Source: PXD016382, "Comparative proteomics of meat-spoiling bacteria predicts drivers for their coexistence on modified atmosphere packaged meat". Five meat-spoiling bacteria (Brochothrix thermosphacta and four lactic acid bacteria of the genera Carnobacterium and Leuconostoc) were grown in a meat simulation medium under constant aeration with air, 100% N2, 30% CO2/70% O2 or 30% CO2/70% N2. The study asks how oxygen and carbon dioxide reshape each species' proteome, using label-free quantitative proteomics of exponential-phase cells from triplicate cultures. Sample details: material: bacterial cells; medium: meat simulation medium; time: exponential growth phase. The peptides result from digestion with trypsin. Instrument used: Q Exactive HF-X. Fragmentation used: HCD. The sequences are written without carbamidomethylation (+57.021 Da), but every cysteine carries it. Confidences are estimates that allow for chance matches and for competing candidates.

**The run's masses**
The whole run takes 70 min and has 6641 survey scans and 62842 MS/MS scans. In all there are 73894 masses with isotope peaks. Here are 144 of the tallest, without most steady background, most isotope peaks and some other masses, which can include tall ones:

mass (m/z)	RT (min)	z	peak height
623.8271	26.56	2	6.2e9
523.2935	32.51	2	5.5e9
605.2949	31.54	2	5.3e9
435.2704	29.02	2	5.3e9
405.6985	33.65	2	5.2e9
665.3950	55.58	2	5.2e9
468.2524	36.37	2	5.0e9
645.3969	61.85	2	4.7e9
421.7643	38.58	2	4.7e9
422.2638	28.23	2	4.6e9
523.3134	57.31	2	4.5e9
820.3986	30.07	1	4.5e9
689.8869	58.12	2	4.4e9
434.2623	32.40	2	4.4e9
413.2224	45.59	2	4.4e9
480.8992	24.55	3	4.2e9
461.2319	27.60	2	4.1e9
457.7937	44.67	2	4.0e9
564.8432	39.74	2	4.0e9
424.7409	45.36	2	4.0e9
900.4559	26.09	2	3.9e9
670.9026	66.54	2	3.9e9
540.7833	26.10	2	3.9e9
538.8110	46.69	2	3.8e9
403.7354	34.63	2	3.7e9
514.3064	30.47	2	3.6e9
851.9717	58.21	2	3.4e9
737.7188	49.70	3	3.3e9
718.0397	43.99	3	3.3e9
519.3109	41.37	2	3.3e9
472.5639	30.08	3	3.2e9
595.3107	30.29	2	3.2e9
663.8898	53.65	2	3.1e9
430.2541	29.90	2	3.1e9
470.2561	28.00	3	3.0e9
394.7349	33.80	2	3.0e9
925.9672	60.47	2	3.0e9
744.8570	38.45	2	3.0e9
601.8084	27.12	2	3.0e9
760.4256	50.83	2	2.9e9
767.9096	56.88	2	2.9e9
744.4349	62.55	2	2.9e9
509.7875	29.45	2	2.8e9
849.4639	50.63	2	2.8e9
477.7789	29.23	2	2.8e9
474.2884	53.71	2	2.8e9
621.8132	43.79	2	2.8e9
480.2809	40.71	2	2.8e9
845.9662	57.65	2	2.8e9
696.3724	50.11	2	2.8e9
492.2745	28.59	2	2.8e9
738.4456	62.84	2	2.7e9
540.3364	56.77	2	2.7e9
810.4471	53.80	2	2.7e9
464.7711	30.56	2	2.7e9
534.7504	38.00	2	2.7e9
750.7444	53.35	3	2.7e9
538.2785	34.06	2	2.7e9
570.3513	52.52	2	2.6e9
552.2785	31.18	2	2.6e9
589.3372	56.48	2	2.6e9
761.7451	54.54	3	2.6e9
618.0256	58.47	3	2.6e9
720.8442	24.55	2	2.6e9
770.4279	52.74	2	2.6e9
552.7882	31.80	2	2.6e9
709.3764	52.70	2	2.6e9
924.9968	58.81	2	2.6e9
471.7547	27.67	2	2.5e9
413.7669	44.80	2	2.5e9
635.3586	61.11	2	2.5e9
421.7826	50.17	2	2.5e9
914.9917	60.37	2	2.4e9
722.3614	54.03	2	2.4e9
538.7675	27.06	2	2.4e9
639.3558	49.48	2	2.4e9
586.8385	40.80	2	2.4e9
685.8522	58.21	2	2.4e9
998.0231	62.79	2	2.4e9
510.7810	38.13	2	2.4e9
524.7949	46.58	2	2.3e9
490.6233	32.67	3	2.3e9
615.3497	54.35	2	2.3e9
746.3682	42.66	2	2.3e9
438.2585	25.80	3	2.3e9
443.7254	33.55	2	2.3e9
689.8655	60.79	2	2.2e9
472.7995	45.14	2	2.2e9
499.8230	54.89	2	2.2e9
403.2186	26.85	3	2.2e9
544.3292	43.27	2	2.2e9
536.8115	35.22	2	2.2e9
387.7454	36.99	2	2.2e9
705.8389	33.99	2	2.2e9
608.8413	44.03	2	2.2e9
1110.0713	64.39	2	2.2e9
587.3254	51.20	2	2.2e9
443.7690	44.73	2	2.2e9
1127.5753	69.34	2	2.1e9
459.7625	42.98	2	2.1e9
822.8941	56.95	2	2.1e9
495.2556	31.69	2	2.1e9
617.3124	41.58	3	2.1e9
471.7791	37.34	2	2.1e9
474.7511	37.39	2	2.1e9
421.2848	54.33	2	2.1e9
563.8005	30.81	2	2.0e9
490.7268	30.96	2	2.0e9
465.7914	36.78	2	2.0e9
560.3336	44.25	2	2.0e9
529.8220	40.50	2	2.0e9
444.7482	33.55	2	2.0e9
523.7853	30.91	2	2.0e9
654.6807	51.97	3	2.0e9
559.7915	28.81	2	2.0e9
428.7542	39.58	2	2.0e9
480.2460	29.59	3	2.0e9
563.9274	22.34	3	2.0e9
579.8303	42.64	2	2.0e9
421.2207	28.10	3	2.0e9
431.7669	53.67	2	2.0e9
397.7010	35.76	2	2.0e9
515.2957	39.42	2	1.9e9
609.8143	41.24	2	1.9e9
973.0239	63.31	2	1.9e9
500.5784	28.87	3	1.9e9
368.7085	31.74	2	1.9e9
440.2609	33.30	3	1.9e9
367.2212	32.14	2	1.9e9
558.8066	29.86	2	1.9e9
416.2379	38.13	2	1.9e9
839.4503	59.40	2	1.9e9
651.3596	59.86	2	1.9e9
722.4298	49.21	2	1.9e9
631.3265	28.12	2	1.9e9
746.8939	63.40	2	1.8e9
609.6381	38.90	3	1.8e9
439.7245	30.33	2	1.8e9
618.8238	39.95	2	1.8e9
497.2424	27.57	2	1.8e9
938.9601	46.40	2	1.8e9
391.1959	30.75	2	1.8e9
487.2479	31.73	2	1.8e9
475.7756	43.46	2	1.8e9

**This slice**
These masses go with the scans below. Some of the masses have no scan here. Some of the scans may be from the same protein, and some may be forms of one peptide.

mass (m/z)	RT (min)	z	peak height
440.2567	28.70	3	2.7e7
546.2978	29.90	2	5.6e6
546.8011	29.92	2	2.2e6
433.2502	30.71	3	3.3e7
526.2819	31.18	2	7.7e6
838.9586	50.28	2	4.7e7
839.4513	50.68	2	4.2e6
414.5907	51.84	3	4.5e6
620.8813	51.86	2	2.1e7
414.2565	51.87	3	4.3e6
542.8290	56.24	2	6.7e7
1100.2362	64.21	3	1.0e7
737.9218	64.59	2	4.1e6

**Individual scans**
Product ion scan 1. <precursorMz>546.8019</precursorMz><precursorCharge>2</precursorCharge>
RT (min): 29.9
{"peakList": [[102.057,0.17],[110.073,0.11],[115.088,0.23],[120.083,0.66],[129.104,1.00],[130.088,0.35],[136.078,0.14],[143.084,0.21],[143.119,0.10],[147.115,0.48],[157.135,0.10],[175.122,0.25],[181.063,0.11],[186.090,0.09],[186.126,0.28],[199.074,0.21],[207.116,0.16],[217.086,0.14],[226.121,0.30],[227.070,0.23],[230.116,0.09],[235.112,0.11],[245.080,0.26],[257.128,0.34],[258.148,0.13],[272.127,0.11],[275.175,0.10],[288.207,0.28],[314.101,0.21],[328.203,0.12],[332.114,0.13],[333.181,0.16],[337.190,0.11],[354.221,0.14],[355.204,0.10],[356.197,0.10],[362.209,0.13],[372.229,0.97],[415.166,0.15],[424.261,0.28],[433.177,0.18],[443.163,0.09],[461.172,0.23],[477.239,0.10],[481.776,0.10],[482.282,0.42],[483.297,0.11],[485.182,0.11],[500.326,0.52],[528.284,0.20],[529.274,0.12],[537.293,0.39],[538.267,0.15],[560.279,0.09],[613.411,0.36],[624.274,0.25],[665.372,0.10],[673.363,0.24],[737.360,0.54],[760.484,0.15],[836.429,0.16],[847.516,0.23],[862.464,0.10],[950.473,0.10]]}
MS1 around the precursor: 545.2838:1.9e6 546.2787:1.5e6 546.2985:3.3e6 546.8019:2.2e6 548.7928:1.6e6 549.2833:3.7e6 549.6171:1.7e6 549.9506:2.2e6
Assigned peaks:
| m/z | ion |
|---|---|
| 147.115 | y1 |
| 275.175 | y2 |
| 372.229 | y3 |
| 500.326 | y4 |
| 613.411 | y5 |
| 760.484 | y6 |
| 847.516 | y7 |
| 424.261 | y7²⁺ |
| 481.776 | y8²⁺ |
| 245.080 | b2 |
| 332.114 | b3 |
| 129.104 | y1-H2O |
| 130.088 | y1-NH3 |
| 258.148 | y2-NH3 |
| 354.221 | y3-H2O |
| 355.204 | y3-NH3 |
| 483.297 | y4-NH3 |
| 227.070 | b2-H2O |
| 314.101 | b3-H2O |
| 461.172 | b4-H2O |
| 102.057 | a1 |
| 217.086 | a2 |
| 537.293 | precursor-H2O²⁺ |
| 207.116 | SF-CO internal |
| 226.121 | PQ internal |
| 235.112 | SF internal |
| 120.083 | F immonium |
| 482.282 | y8²⁺ iso1 |
ID: EDSFIKPQK via the M+1 peak, 0.99
Protein: SGNH/GDSL hydrolase family protein (RAK27_17810, A0AAW9K405)

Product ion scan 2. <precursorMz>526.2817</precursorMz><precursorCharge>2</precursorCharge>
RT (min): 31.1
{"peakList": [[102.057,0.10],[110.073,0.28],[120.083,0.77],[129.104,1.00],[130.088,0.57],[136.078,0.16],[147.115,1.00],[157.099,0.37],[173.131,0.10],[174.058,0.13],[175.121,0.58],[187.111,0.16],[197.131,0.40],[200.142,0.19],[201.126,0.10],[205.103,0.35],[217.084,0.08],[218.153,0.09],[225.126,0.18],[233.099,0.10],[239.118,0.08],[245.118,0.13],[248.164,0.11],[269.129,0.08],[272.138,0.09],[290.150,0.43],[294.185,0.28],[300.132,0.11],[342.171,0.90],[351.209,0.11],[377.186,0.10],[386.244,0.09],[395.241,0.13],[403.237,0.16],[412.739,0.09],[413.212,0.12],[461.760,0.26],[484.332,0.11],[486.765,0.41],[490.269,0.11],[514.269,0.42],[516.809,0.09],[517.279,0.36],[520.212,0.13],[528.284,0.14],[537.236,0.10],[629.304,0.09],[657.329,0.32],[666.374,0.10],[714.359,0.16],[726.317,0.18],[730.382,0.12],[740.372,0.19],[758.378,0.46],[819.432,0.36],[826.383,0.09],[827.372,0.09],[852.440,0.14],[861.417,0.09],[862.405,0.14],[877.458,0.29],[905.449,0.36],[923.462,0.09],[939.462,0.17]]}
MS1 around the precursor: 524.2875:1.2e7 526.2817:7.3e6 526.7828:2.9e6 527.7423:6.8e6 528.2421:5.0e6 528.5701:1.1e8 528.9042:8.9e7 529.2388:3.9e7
Assigned peaks:
| m/z | ion |
|---|---|
| 147.115 | y1 |
| 294.185 | y2 |
| 461.760 | y7²⁺ |
| 528.284 | b4 |
| 657.329 | b5 |
| 758.378 | b6 |
| 905.449 | b7 |
| 129.104 | y1-H2O |
| 130.088 | y1-NH3 |
| 269.129 | b2-NH3 |
| 740.372 | b6-H2O |
| 102.057 | a1 |
| 730.382 | a6 |
| 877.458 | a7 |
| 517.279 | precursor-H2O²⁺ |
| 120.083 | F immonium |
ID: ERIEETFK, 0.99
Protein: SGNH/GDSL hydrolase family protein (RAK27_17810, A0AAW9K405)

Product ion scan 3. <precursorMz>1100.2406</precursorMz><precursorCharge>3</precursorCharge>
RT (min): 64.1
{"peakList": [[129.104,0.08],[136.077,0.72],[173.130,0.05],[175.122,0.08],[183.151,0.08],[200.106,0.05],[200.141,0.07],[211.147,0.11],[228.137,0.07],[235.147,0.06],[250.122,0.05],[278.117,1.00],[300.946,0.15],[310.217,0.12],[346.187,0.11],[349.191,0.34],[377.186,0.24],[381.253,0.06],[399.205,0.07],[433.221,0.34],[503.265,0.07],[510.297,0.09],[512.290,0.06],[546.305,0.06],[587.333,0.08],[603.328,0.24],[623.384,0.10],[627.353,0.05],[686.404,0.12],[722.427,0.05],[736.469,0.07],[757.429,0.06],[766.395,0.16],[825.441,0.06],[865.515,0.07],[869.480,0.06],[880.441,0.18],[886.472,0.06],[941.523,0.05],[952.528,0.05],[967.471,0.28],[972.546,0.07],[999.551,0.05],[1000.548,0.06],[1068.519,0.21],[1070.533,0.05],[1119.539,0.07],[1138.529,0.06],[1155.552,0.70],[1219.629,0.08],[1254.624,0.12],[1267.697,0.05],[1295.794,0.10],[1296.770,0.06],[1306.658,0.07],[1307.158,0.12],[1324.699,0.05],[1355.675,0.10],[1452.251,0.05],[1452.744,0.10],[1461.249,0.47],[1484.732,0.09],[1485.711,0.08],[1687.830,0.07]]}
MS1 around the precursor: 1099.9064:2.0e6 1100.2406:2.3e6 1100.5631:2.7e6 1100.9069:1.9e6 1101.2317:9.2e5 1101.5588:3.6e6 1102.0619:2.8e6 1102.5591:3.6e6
Assigned peaks:
| m/z | ion |
|---|---|
| 175.122 | y1 |
| 346.187 | y3 |
| 433.221 | y4 |
| 546.305 | y5 |
| 603.328 | y6 |
| 766.395 | y7 |
| 880.441 | y8 |
| 967.471 | y9 |
| 1068.519 | y10 |
| 1155.552 | y11 |
| 1254.624 | y12 |
| 1355.675 | y13 |
| 1306.658 | y24²⁺ |
| 1461.249 | y27²⁺ |
| 278.117 | b3 |
| 377.186 | b4 |
| 757.429 | b8 |
| 886.472 | b9 |
| 1138.529 | y11-NH3 |
| 1452.251 | y27-H2O²⁺ |
| 1452.744 | y27-NH3²⁺ |
| 250.122 | a3 |
| 349.191 | a4 |
| 183.151 | PL-CO internal |
| 211.147 | PL internal |
| 310.217 | VPL internal |
| 381.253 | PLVA internal |
| 510.297 | PLVAE internal |
| 623.384 | PLVAEL internal |
| 136.077 | Y immonium |
| 1307.158 | y24²⁺ iso1 |
ID: GGYVPLVAELLESKDEIETVSTSNYGISGNR via the M+1 peak, 0.99
Protein: SGNH/GDSL hydrolase family protein (RAK27_17810, A0AAW9K405)

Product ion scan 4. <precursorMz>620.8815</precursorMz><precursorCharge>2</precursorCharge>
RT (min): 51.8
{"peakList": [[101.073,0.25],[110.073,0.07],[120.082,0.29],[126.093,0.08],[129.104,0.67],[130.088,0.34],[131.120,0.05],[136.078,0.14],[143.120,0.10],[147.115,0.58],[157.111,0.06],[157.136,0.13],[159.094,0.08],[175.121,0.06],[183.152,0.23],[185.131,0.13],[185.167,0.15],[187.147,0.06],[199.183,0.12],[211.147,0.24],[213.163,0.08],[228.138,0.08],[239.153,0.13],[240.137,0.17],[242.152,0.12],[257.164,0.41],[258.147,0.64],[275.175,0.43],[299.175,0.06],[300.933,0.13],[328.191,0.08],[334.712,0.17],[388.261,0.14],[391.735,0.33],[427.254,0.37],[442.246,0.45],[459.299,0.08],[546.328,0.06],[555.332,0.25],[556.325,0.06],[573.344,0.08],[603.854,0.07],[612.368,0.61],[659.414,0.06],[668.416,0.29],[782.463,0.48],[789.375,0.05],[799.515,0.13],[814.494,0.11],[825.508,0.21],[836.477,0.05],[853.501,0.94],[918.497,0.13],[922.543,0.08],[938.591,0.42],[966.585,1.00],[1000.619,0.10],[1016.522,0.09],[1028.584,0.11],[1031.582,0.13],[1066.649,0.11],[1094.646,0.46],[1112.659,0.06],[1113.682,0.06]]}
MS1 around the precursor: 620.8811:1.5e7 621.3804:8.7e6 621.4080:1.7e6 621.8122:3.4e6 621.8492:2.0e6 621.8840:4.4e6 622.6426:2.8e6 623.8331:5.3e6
Assigned peaks:
| m/z | ion |
|---|---|
| 147.115 | y1 |
| 275.175 | y2 |
| 388.261 | y3 |
| 459.299 | y4 |
| 573.344 | y5 |
| 799.515 | y7 |
| 442.246 | b4 |
| 555.332 | b5 |
| 668.416 | b6 |
| 334.712 | b6²⁺ |
| 782.463 | b7 |
| 391.735 | b7²⁺ |
| 853.501 | b8 |
| 427.254 | b8²⁺ |
| 966.585 | b9 |
| 1094.646 | b10 |
| 129.104 | y1-H2O |
| 130.088 | y1-NH3 |
| 257.164 | y2-H2O |
| 258.147 | y2-NH3 |
| 1066.649 | y10-H2O |
| 836.477 | b8-NH3 |
| 825.508 | a8 |
| 938.591 | a9 |
| 612.368 | precursor-NH3²⁺ |
| 157.136 | AL-CO internal |
| 185.131 | AL internal |
| 228.138 | LN internal |
| 242.152 | LQ internal |
| 299.175 | LNA internal |
| 101.073 | Q immonium |
ID: RGLDILNALQK, 0.99
Protein: PIN/TRAM domain-containing protein (RAK27_12740, A0AAW9KBI3)

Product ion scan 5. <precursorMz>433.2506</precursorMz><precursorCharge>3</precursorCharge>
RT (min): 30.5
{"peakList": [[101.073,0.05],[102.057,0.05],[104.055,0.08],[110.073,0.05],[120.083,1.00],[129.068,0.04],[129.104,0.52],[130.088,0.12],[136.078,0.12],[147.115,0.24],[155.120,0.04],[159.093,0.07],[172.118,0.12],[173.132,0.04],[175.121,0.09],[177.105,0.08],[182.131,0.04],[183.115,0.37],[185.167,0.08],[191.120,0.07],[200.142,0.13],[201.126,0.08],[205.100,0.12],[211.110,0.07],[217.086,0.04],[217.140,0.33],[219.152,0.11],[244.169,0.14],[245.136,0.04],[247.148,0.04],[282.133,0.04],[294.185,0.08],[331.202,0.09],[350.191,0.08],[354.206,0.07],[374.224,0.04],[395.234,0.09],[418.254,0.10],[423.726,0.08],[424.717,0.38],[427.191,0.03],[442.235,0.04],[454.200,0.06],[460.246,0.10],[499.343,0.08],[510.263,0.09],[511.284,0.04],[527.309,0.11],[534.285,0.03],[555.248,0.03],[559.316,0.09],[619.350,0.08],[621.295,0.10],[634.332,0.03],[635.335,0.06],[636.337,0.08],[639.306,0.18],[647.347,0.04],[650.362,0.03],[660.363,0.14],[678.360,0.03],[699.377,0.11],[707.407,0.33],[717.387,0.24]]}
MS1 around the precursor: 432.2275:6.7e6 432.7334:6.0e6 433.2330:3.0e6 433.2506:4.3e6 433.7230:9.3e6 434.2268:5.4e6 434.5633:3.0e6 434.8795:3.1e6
Assigned peaks:
| m/z | ion |
|---|---|
| 175.121 | y1 |
| 374.224 | y3 |
| 511.284 | y4 |
| 707.407 | y6 |
| 354.206 | y6²⁺ |
| 418.254 | y7²⁺ |
| 527.309 | y9²⁺ |
| 245.136 | b2 |
| 217.140 | a2 |
| 101.073 | Q immonium |
| 104.055 | M immonium |
| 110.073 | H immonium |
| 120.083 | F immonium |
ID: MIFAKPVHAQR, 0.99
Protein: PIN/TRAM domain-containing protein (RAK27_12740, A0AAW9KBI3)

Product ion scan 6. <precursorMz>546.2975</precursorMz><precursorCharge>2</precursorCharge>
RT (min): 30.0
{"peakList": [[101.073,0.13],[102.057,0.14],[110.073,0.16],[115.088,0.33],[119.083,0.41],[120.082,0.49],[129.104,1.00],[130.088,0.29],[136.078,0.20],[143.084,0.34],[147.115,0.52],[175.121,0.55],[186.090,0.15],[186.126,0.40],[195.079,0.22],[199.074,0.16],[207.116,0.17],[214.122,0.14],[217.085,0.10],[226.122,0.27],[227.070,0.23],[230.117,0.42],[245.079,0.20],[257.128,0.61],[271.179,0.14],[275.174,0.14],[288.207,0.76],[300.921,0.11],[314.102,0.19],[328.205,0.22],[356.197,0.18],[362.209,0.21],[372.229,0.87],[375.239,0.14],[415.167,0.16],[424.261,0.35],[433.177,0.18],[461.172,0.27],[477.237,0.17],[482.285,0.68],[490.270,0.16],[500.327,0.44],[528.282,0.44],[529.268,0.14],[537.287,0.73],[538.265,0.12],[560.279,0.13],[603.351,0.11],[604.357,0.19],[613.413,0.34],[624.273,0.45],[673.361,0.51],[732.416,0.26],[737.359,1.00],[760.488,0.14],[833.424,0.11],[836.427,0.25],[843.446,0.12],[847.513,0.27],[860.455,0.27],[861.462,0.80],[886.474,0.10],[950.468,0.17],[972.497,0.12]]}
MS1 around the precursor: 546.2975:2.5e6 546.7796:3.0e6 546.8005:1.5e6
Assigned peaks:
| m/z | ion |
|---|---|
| 147.115 | y1 |
| 275.174 | y2 |
| 372.229 | y3 |
| 500.327 | y4 |
| 613.413 | y5 |
| 760.488 | y6 |
| 847.513 | y7 |
| 424.261 | y7²⁺ |
| 245.079 | b2 |
| 129.104 | y1-H2O |
| 130.088 | y1-NH3 |
| 227.070 | b2-H2O |
| 314.102 | b3-H2O |
| 461.172 | b4-H2O |
| 102.057 | a1 |
| 217.085 | a2 |
| 537.287 | precursor-H2O²⁺ |
| 101.073 | Q immonium |
| 120.082 | F immonium |
ID: EDSFIKPQK, 0.99
Protein: SGNH/GDSL hydrolase family protein (RAK27_17810, A0AAW9K405)

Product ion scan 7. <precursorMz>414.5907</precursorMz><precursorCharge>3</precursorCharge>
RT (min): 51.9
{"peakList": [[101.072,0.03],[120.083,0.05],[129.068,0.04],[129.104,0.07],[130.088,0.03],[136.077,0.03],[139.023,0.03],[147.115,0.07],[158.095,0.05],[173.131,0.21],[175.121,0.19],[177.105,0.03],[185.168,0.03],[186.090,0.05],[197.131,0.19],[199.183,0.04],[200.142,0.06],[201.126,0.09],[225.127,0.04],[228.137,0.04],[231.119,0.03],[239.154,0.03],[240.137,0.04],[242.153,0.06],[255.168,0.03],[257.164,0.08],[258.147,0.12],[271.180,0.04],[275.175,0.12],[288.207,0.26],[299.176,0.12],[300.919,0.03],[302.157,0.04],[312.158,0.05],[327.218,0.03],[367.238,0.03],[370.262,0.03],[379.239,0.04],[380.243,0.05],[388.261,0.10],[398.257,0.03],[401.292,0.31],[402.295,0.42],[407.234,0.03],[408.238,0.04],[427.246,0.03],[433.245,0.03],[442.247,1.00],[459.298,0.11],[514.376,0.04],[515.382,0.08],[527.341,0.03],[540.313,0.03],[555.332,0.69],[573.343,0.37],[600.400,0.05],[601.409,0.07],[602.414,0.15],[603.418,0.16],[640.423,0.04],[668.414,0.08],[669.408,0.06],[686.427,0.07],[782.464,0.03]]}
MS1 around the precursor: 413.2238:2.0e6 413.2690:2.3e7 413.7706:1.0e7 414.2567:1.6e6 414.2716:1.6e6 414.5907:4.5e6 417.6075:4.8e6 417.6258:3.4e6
Assigned peaks:
| m/z | ion |
|---|---|
| 147.115 | y1 |
| 275.175 | y2 |
| 388.261 | y3 |
| 459.298 | y4 |
| 573.343 | y5 |
| 686.427 | y6 |
| 327.218 | b3 |
| 442.247 | b4 |
| 555.332 | b5 |
| 668.414 | b6 |
| 782.464 | b7 |
| 129.104 | y1-H2O |
| 130.088 | y1-NH3 |
| 257.164 | y2-H2O |
| 258.147 | y2-NH3 |
| 669.408 | y6-NH3 |
| 527.341 | a5 |
| 640.423 | a6 |
| 158.095 | NA-CO internal |
| 186.090 | NA internal |
| 200.142 | LN-CO internal |
| 228.137 | LN internal |
| 242.153 | LQ internal |
| 299.176 | LNA internal |
| 101.072 | Q immonium |
ID: RGLDILNALQK via the M+1 peak, 0.99
Protein: PIN/TRAM domain-containing protein (RAK27_12740, A0AAW9KBI3)

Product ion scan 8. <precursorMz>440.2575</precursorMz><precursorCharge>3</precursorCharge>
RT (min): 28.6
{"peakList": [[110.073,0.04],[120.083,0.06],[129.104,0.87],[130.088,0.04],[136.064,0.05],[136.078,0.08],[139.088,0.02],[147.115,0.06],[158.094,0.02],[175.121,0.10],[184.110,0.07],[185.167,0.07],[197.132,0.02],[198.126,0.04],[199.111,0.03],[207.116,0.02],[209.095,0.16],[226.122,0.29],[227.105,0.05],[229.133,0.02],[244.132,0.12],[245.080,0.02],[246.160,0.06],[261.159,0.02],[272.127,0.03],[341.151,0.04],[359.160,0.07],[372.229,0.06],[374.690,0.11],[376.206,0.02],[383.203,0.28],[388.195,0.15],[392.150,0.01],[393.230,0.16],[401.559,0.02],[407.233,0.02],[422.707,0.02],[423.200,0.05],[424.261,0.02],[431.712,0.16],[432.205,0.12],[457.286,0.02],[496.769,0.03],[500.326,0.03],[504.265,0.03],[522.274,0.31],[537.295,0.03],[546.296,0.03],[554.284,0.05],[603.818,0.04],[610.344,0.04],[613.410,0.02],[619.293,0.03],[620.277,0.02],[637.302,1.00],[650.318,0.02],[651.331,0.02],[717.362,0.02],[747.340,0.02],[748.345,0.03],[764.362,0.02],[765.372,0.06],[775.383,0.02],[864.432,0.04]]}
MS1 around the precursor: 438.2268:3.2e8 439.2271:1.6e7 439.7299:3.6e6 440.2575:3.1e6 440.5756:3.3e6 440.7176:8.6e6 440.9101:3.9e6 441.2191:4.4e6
Against scan 6, the neutral mass is about 227.17 Da heavier. The peaks in common include scan 6's y1, y3, y4, y5 and y7²⁺.
Assigned peaks:
| m/z | ion |
|---|---|
| 147.115 | y1 |
| 372.229 | y3 |
| 500.326 | y4 |
| 613.410 | y5 |
| 424.261 | y7²⁺ |
| 546.296 | y9²⁺ |
| 610.344 | y10²⁺ |
| 407.233 | y10³⁺ |
| 129.104 | y1-H2O |
| 130.088 | y1-NH3 |
| 537.295 | y9-H2O²⁺ |
| 120.083 | F immonium |
ID: VKEDSFIKPQK, 0.90
Protein: SGNH/GDSL hydrolase family protein (RAK27_17810, A0AAW9K405)

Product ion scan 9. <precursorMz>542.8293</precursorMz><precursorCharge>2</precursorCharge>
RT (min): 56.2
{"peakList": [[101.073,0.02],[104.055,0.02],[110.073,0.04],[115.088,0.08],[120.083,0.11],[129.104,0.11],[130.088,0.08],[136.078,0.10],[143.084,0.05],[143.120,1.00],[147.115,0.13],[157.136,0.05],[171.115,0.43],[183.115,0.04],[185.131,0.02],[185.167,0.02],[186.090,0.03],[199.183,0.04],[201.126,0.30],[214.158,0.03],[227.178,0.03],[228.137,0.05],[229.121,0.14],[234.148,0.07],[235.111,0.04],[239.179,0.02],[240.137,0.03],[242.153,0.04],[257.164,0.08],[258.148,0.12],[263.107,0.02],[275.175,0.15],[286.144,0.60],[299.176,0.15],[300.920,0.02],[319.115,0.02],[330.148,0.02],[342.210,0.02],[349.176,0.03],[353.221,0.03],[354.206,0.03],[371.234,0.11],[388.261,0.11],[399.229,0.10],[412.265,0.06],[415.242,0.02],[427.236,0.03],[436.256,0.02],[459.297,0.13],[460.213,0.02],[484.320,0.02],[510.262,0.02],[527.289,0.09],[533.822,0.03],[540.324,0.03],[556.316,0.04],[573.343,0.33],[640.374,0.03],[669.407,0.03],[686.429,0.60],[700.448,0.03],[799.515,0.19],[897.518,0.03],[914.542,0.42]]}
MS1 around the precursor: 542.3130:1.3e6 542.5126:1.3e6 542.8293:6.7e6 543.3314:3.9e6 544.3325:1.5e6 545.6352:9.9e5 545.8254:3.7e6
Against scan 4, the neutral mass is about 156.10 Da lighter. The peaks in common include that scan's y1, y2, y3, y4, y5 and y7. Moved by the same mass: scan 4's b4 to 286.144 (b3 here), b5 to 399.229 (b4 here).
Assigned peaks:
| m/z | ion |
|---|---|
| 147.115 | y1 |
| 275.175 | y2 |
| 388.261 | y3 |
| 459.297 | y4 |
| 573.343 | y5 |
| 686.429 | y6 |
| 799.515 | y7 |
| 914.542 | y8 |
| 171.115 | b2 |
| 286.144 | b3 |
| 399.229 | b4 |
| 129.104 | y1-H2O |
| 130.088 | y1-NH3 |
| 257.164 | y2-H2O |
| 371.234 | y3-NH3 |
| 556.316 | y5-NH3 |
| 669.407 | y6-NH3 |
| 897.518 | y8-NH3 |
| 143.120 | a2 |
| 258.148 | a3 |
| 533.822 | precursor-H2O²⁺ |
| 157.136 | AL-CO internal |
| 185.131 | AL internal |
| 186.090 | NA internal |
| 199.183 | IL-CO internal |
| 201.126 | LD-CO internal |
| 214.158 | LQ-CO internal |
| 227.178 | IL internal |
| 228.137 | LN internal |
| 229.121 | LD internal |
| 242.153 | LQ internal |
| 299.176 | LNA internal |
| 427.236 | NALQ internal |
| 101.073 | Q immonium |
ID: GLDILNALQK, 0.99
Protein: PIN/TRAM domain-containing protein (RAK27_12740, A0AAW9KBI3)

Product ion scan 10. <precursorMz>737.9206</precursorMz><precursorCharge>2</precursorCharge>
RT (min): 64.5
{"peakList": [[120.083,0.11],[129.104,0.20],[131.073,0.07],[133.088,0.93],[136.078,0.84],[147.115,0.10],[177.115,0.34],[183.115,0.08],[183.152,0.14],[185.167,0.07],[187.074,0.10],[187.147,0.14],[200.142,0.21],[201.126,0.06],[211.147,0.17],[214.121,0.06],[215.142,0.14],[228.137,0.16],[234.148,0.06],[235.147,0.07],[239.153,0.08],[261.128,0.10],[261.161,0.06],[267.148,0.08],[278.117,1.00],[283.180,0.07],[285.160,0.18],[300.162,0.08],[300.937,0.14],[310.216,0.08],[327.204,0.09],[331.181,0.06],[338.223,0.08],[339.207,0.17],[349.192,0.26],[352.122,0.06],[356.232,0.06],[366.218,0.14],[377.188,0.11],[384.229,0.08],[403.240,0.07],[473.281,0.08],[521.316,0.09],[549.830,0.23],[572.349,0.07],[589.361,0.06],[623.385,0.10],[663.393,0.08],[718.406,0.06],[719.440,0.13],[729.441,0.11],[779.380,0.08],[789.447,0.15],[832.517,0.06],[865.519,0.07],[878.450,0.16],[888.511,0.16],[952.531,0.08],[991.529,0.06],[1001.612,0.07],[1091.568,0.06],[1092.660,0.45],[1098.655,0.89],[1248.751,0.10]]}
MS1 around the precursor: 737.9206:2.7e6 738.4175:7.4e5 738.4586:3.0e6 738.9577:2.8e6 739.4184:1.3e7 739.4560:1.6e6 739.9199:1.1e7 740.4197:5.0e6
Assigned peaks:
| m/z | ion |
|---|---|
| 147.115 | y1 |
| 234.148 | y2 |
| 589.361 | y5 |
| 718.406 | y6 |
| 789.447 | y7 |
| 888.511 | y8 |
| 1098.655 | y10 |
| 549.830 | y10²⁺ |
| 278.117 | b3 |
| 377.188 | b4 |
| 129.104 | y1-H2O |
| 349.192 | a4 |
| 310.216 | VPL internal |
| 473.281 | YVPL internal |
| 623.385 | PLVAEL internal |
| 136.078 | Y immonium |
ID: GGYVPLVAELLESK, 0.99
Protein: SGNH/GDSL hydrolase family protein (RAK27_17810, A0AAW9K405)
Probably co-isolated: QVGVPYIVVFLNK (2+, m/z 738.45): b2 228.137, y2 261.161, b3 285.160, b4 384.229, y4 521.316, y9 1092.660, y11 1248.751

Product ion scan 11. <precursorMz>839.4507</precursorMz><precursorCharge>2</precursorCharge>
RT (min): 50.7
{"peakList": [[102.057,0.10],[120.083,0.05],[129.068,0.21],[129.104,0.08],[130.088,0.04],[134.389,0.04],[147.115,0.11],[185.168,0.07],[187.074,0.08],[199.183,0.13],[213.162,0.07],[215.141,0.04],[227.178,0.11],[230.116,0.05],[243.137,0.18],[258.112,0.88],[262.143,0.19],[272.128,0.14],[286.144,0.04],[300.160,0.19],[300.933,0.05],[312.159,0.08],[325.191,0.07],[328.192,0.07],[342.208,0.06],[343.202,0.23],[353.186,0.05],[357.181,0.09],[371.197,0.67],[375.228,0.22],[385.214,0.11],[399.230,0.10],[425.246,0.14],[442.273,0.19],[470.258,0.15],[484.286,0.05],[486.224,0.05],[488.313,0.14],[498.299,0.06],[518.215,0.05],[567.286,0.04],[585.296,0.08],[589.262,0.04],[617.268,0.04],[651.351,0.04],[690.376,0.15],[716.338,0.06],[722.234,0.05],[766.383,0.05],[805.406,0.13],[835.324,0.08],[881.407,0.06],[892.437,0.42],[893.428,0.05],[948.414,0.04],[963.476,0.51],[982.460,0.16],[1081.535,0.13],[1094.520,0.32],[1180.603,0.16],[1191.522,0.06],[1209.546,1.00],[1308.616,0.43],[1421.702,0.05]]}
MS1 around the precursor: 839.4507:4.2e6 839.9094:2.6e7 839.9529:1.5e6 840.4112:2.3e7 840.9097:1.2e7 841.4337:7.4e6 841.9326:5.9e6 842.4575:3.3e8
Assigned peaks:
| m/z | ion |
|---|---|
| 147.115 | y1 |
| 262.143 | y2 |
| 375.228 | y3 |
| 881.407 | y7 |
| 982.460 | y8 |
| 1081.535 | y9 |
| 1180.603 | y10 |
| 227.178 | b2 |
| 342.208 | b3 |
| 399.230 | b4 |
| 498.299 | b5 |
| 129.104 | y1-H2O |
| 130.088 | y1-NH3 |
| 199.183 | a2 |
ID: LLDGVVVTNDYNLN[Deamidated]K, 0.80 or LLDGVVVTN[Deamidated]DYNLNK, 0.15
Same sequence; the site is what is uncertain.
Protein: PIN/TRAM domain-containing protein (RAK27_12740, A0AAW9KBI3)

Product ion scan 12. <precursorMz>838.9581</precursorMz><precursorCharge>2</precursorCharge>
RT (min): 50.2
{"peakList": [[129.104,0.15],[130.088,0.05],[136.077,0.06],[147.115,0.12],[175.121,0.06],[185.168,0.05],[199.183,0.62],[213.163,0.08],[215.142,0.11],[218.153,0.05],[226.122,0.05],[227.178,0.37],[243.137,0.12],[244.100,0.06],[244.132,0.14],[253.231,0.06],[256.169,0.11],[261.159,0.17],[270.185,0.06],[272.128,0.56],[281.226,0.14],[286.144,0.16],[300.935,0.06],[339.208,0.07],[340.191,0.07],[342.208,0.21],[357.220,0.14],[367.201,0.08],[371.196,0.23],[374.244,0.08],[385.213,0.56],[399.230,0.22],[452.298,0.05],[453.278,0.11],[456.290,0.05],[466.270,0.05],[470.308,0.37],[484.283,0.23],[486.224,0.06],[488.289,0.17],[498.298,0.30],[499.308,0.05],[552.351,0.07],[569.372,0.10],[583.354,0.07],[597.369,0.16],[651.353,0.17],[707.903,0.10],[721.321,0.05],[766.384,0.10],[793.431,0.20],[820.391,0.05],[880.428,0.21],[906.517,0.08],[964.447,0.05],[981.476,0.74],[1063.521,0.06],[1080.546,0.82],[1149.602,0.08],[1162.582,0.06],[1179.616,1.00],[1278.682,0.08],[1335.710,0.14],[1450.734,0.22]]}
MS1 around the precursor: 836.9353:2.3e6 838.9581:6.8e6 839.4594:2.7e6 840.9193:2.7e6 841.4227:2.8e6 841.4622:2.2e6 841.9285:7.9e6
Assigned peaks:
| m/z | ion |
|---|---|
| 147.115 | y1 |
| 261.159 | y2 |
| 374.244 | y3 |
| 488.289 | y4 |
| 651.353 | y5 |
| 766.384 | y6 |
| 880.428 | y7 |
| 981.476 | y8 |
| 1080.546 | y9 |
| 1179.616 | y10 |
| 1278.682 | y11 |
| 1335.710 | y12 |
| 1450.734 | y13 |
| 227.178 | b2 |
| 342.208 | b3 |
| 399.230 | b4 |
| 498.298 | b5 |
| 597.369 | b6 |
| 129.104 | y1-H2O |
| 130.088 | y1-NH3 |
| 244.132 | y2-NH3 |
| 357.220 | y3-NH3 |
| 964.447 | y8-NH3 |
| 1063.521 | y9-NH3 |
| 1162.582 | y10-NH3 |
| 199.183 | a2 |
| 569.372 | a6 |
| 256.169 | GVV internal |
| 272.128 | DGV internal |
| 286.144 | LDG internal |
| 371.196 | DGVV internal |
| 385.213 | LDGV internal |
| 136.077 | Y immonium |
ID: LLDGVVVTNDYNLNK, 0.99
Protein: PIN/TRAM domain-containing protein (RAK27_12740, A0AAW9KBI3)

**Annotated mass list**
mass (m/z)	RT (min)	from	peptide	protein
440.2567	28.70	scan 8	VKEDSFIKPQK	SGNH/GDSL hydrolase family protein (A0AAW9K405)
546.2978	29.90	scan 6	EDSFIKPQK	SGNH/GDSL hydrolase family protein (A0AAW9K405)
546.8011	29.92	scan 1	EDSFIKPQK via the M+1 peak	SGNH/GDSL hydrolase family protein (A0AAW9K405)
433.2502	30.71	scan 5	MIFAKPVHAQR	PIN/TRAM domain-containing protein (A0AAW9KBI3)
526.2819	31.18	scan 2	ERIEETFK	SGNH/GDSL hydrolase family protein (A0AAW9K405)
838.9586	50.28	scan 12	LLDGVVVTNDYNLNK	PIN/TRAM domain-containing protein (A0AAW9KBI3)
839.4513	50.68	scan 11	LLDGVVVTNDYNLN[Deamidated]K (site uncertain)	PIN/TRAM domain-containing protein (A0AAW9KBI3)
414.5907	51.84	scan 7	RGLDILNALQK via the M+1 peak	PIN/TRAM domain-containing protein (A0AAW9KBI3)
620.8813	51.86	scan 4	RGLDILNALQK	PIN/TRAM domain-containing protein (A0AAW9KBI3)
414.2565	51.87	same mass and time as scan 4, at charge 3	RGLDILNALQK	PIN/TRAM domain-containing protein (A0AAW9KBI3)
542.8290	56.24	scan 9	GLDILNALQK	PIN/TRAM domain-containing protein (A0AAW9KBI3)
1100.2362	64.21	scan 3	GGYVPLVAELLESKDEIETVSTSNYGISGNR via the M+1 peak	SGNH/GDSL hydrolase family protein (A0AAW9K405)
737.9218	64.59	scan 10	GGYVPLVAELLESK	SGNH/GDSL hydrolase family protein (A0AAW9K405)

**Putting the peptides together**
- Scans 1, 2, 3, 6, 8 and 10: 5 peptides of SGNH/GDSL hydrolase family protein (RAK27_17810, A0AAW9K405). These scans cover residues 75-105, 149-159 and 163-170 of its 295 residues.
- Scans 4, 5, 7, 9, 11 and 12: 4 peptides of PIN/TRAM domain-containing protein (RAK27_12740, A0AAW9KBI3). These scans cover residues 221-231, 260-274 and 355-365 of its 371 residues.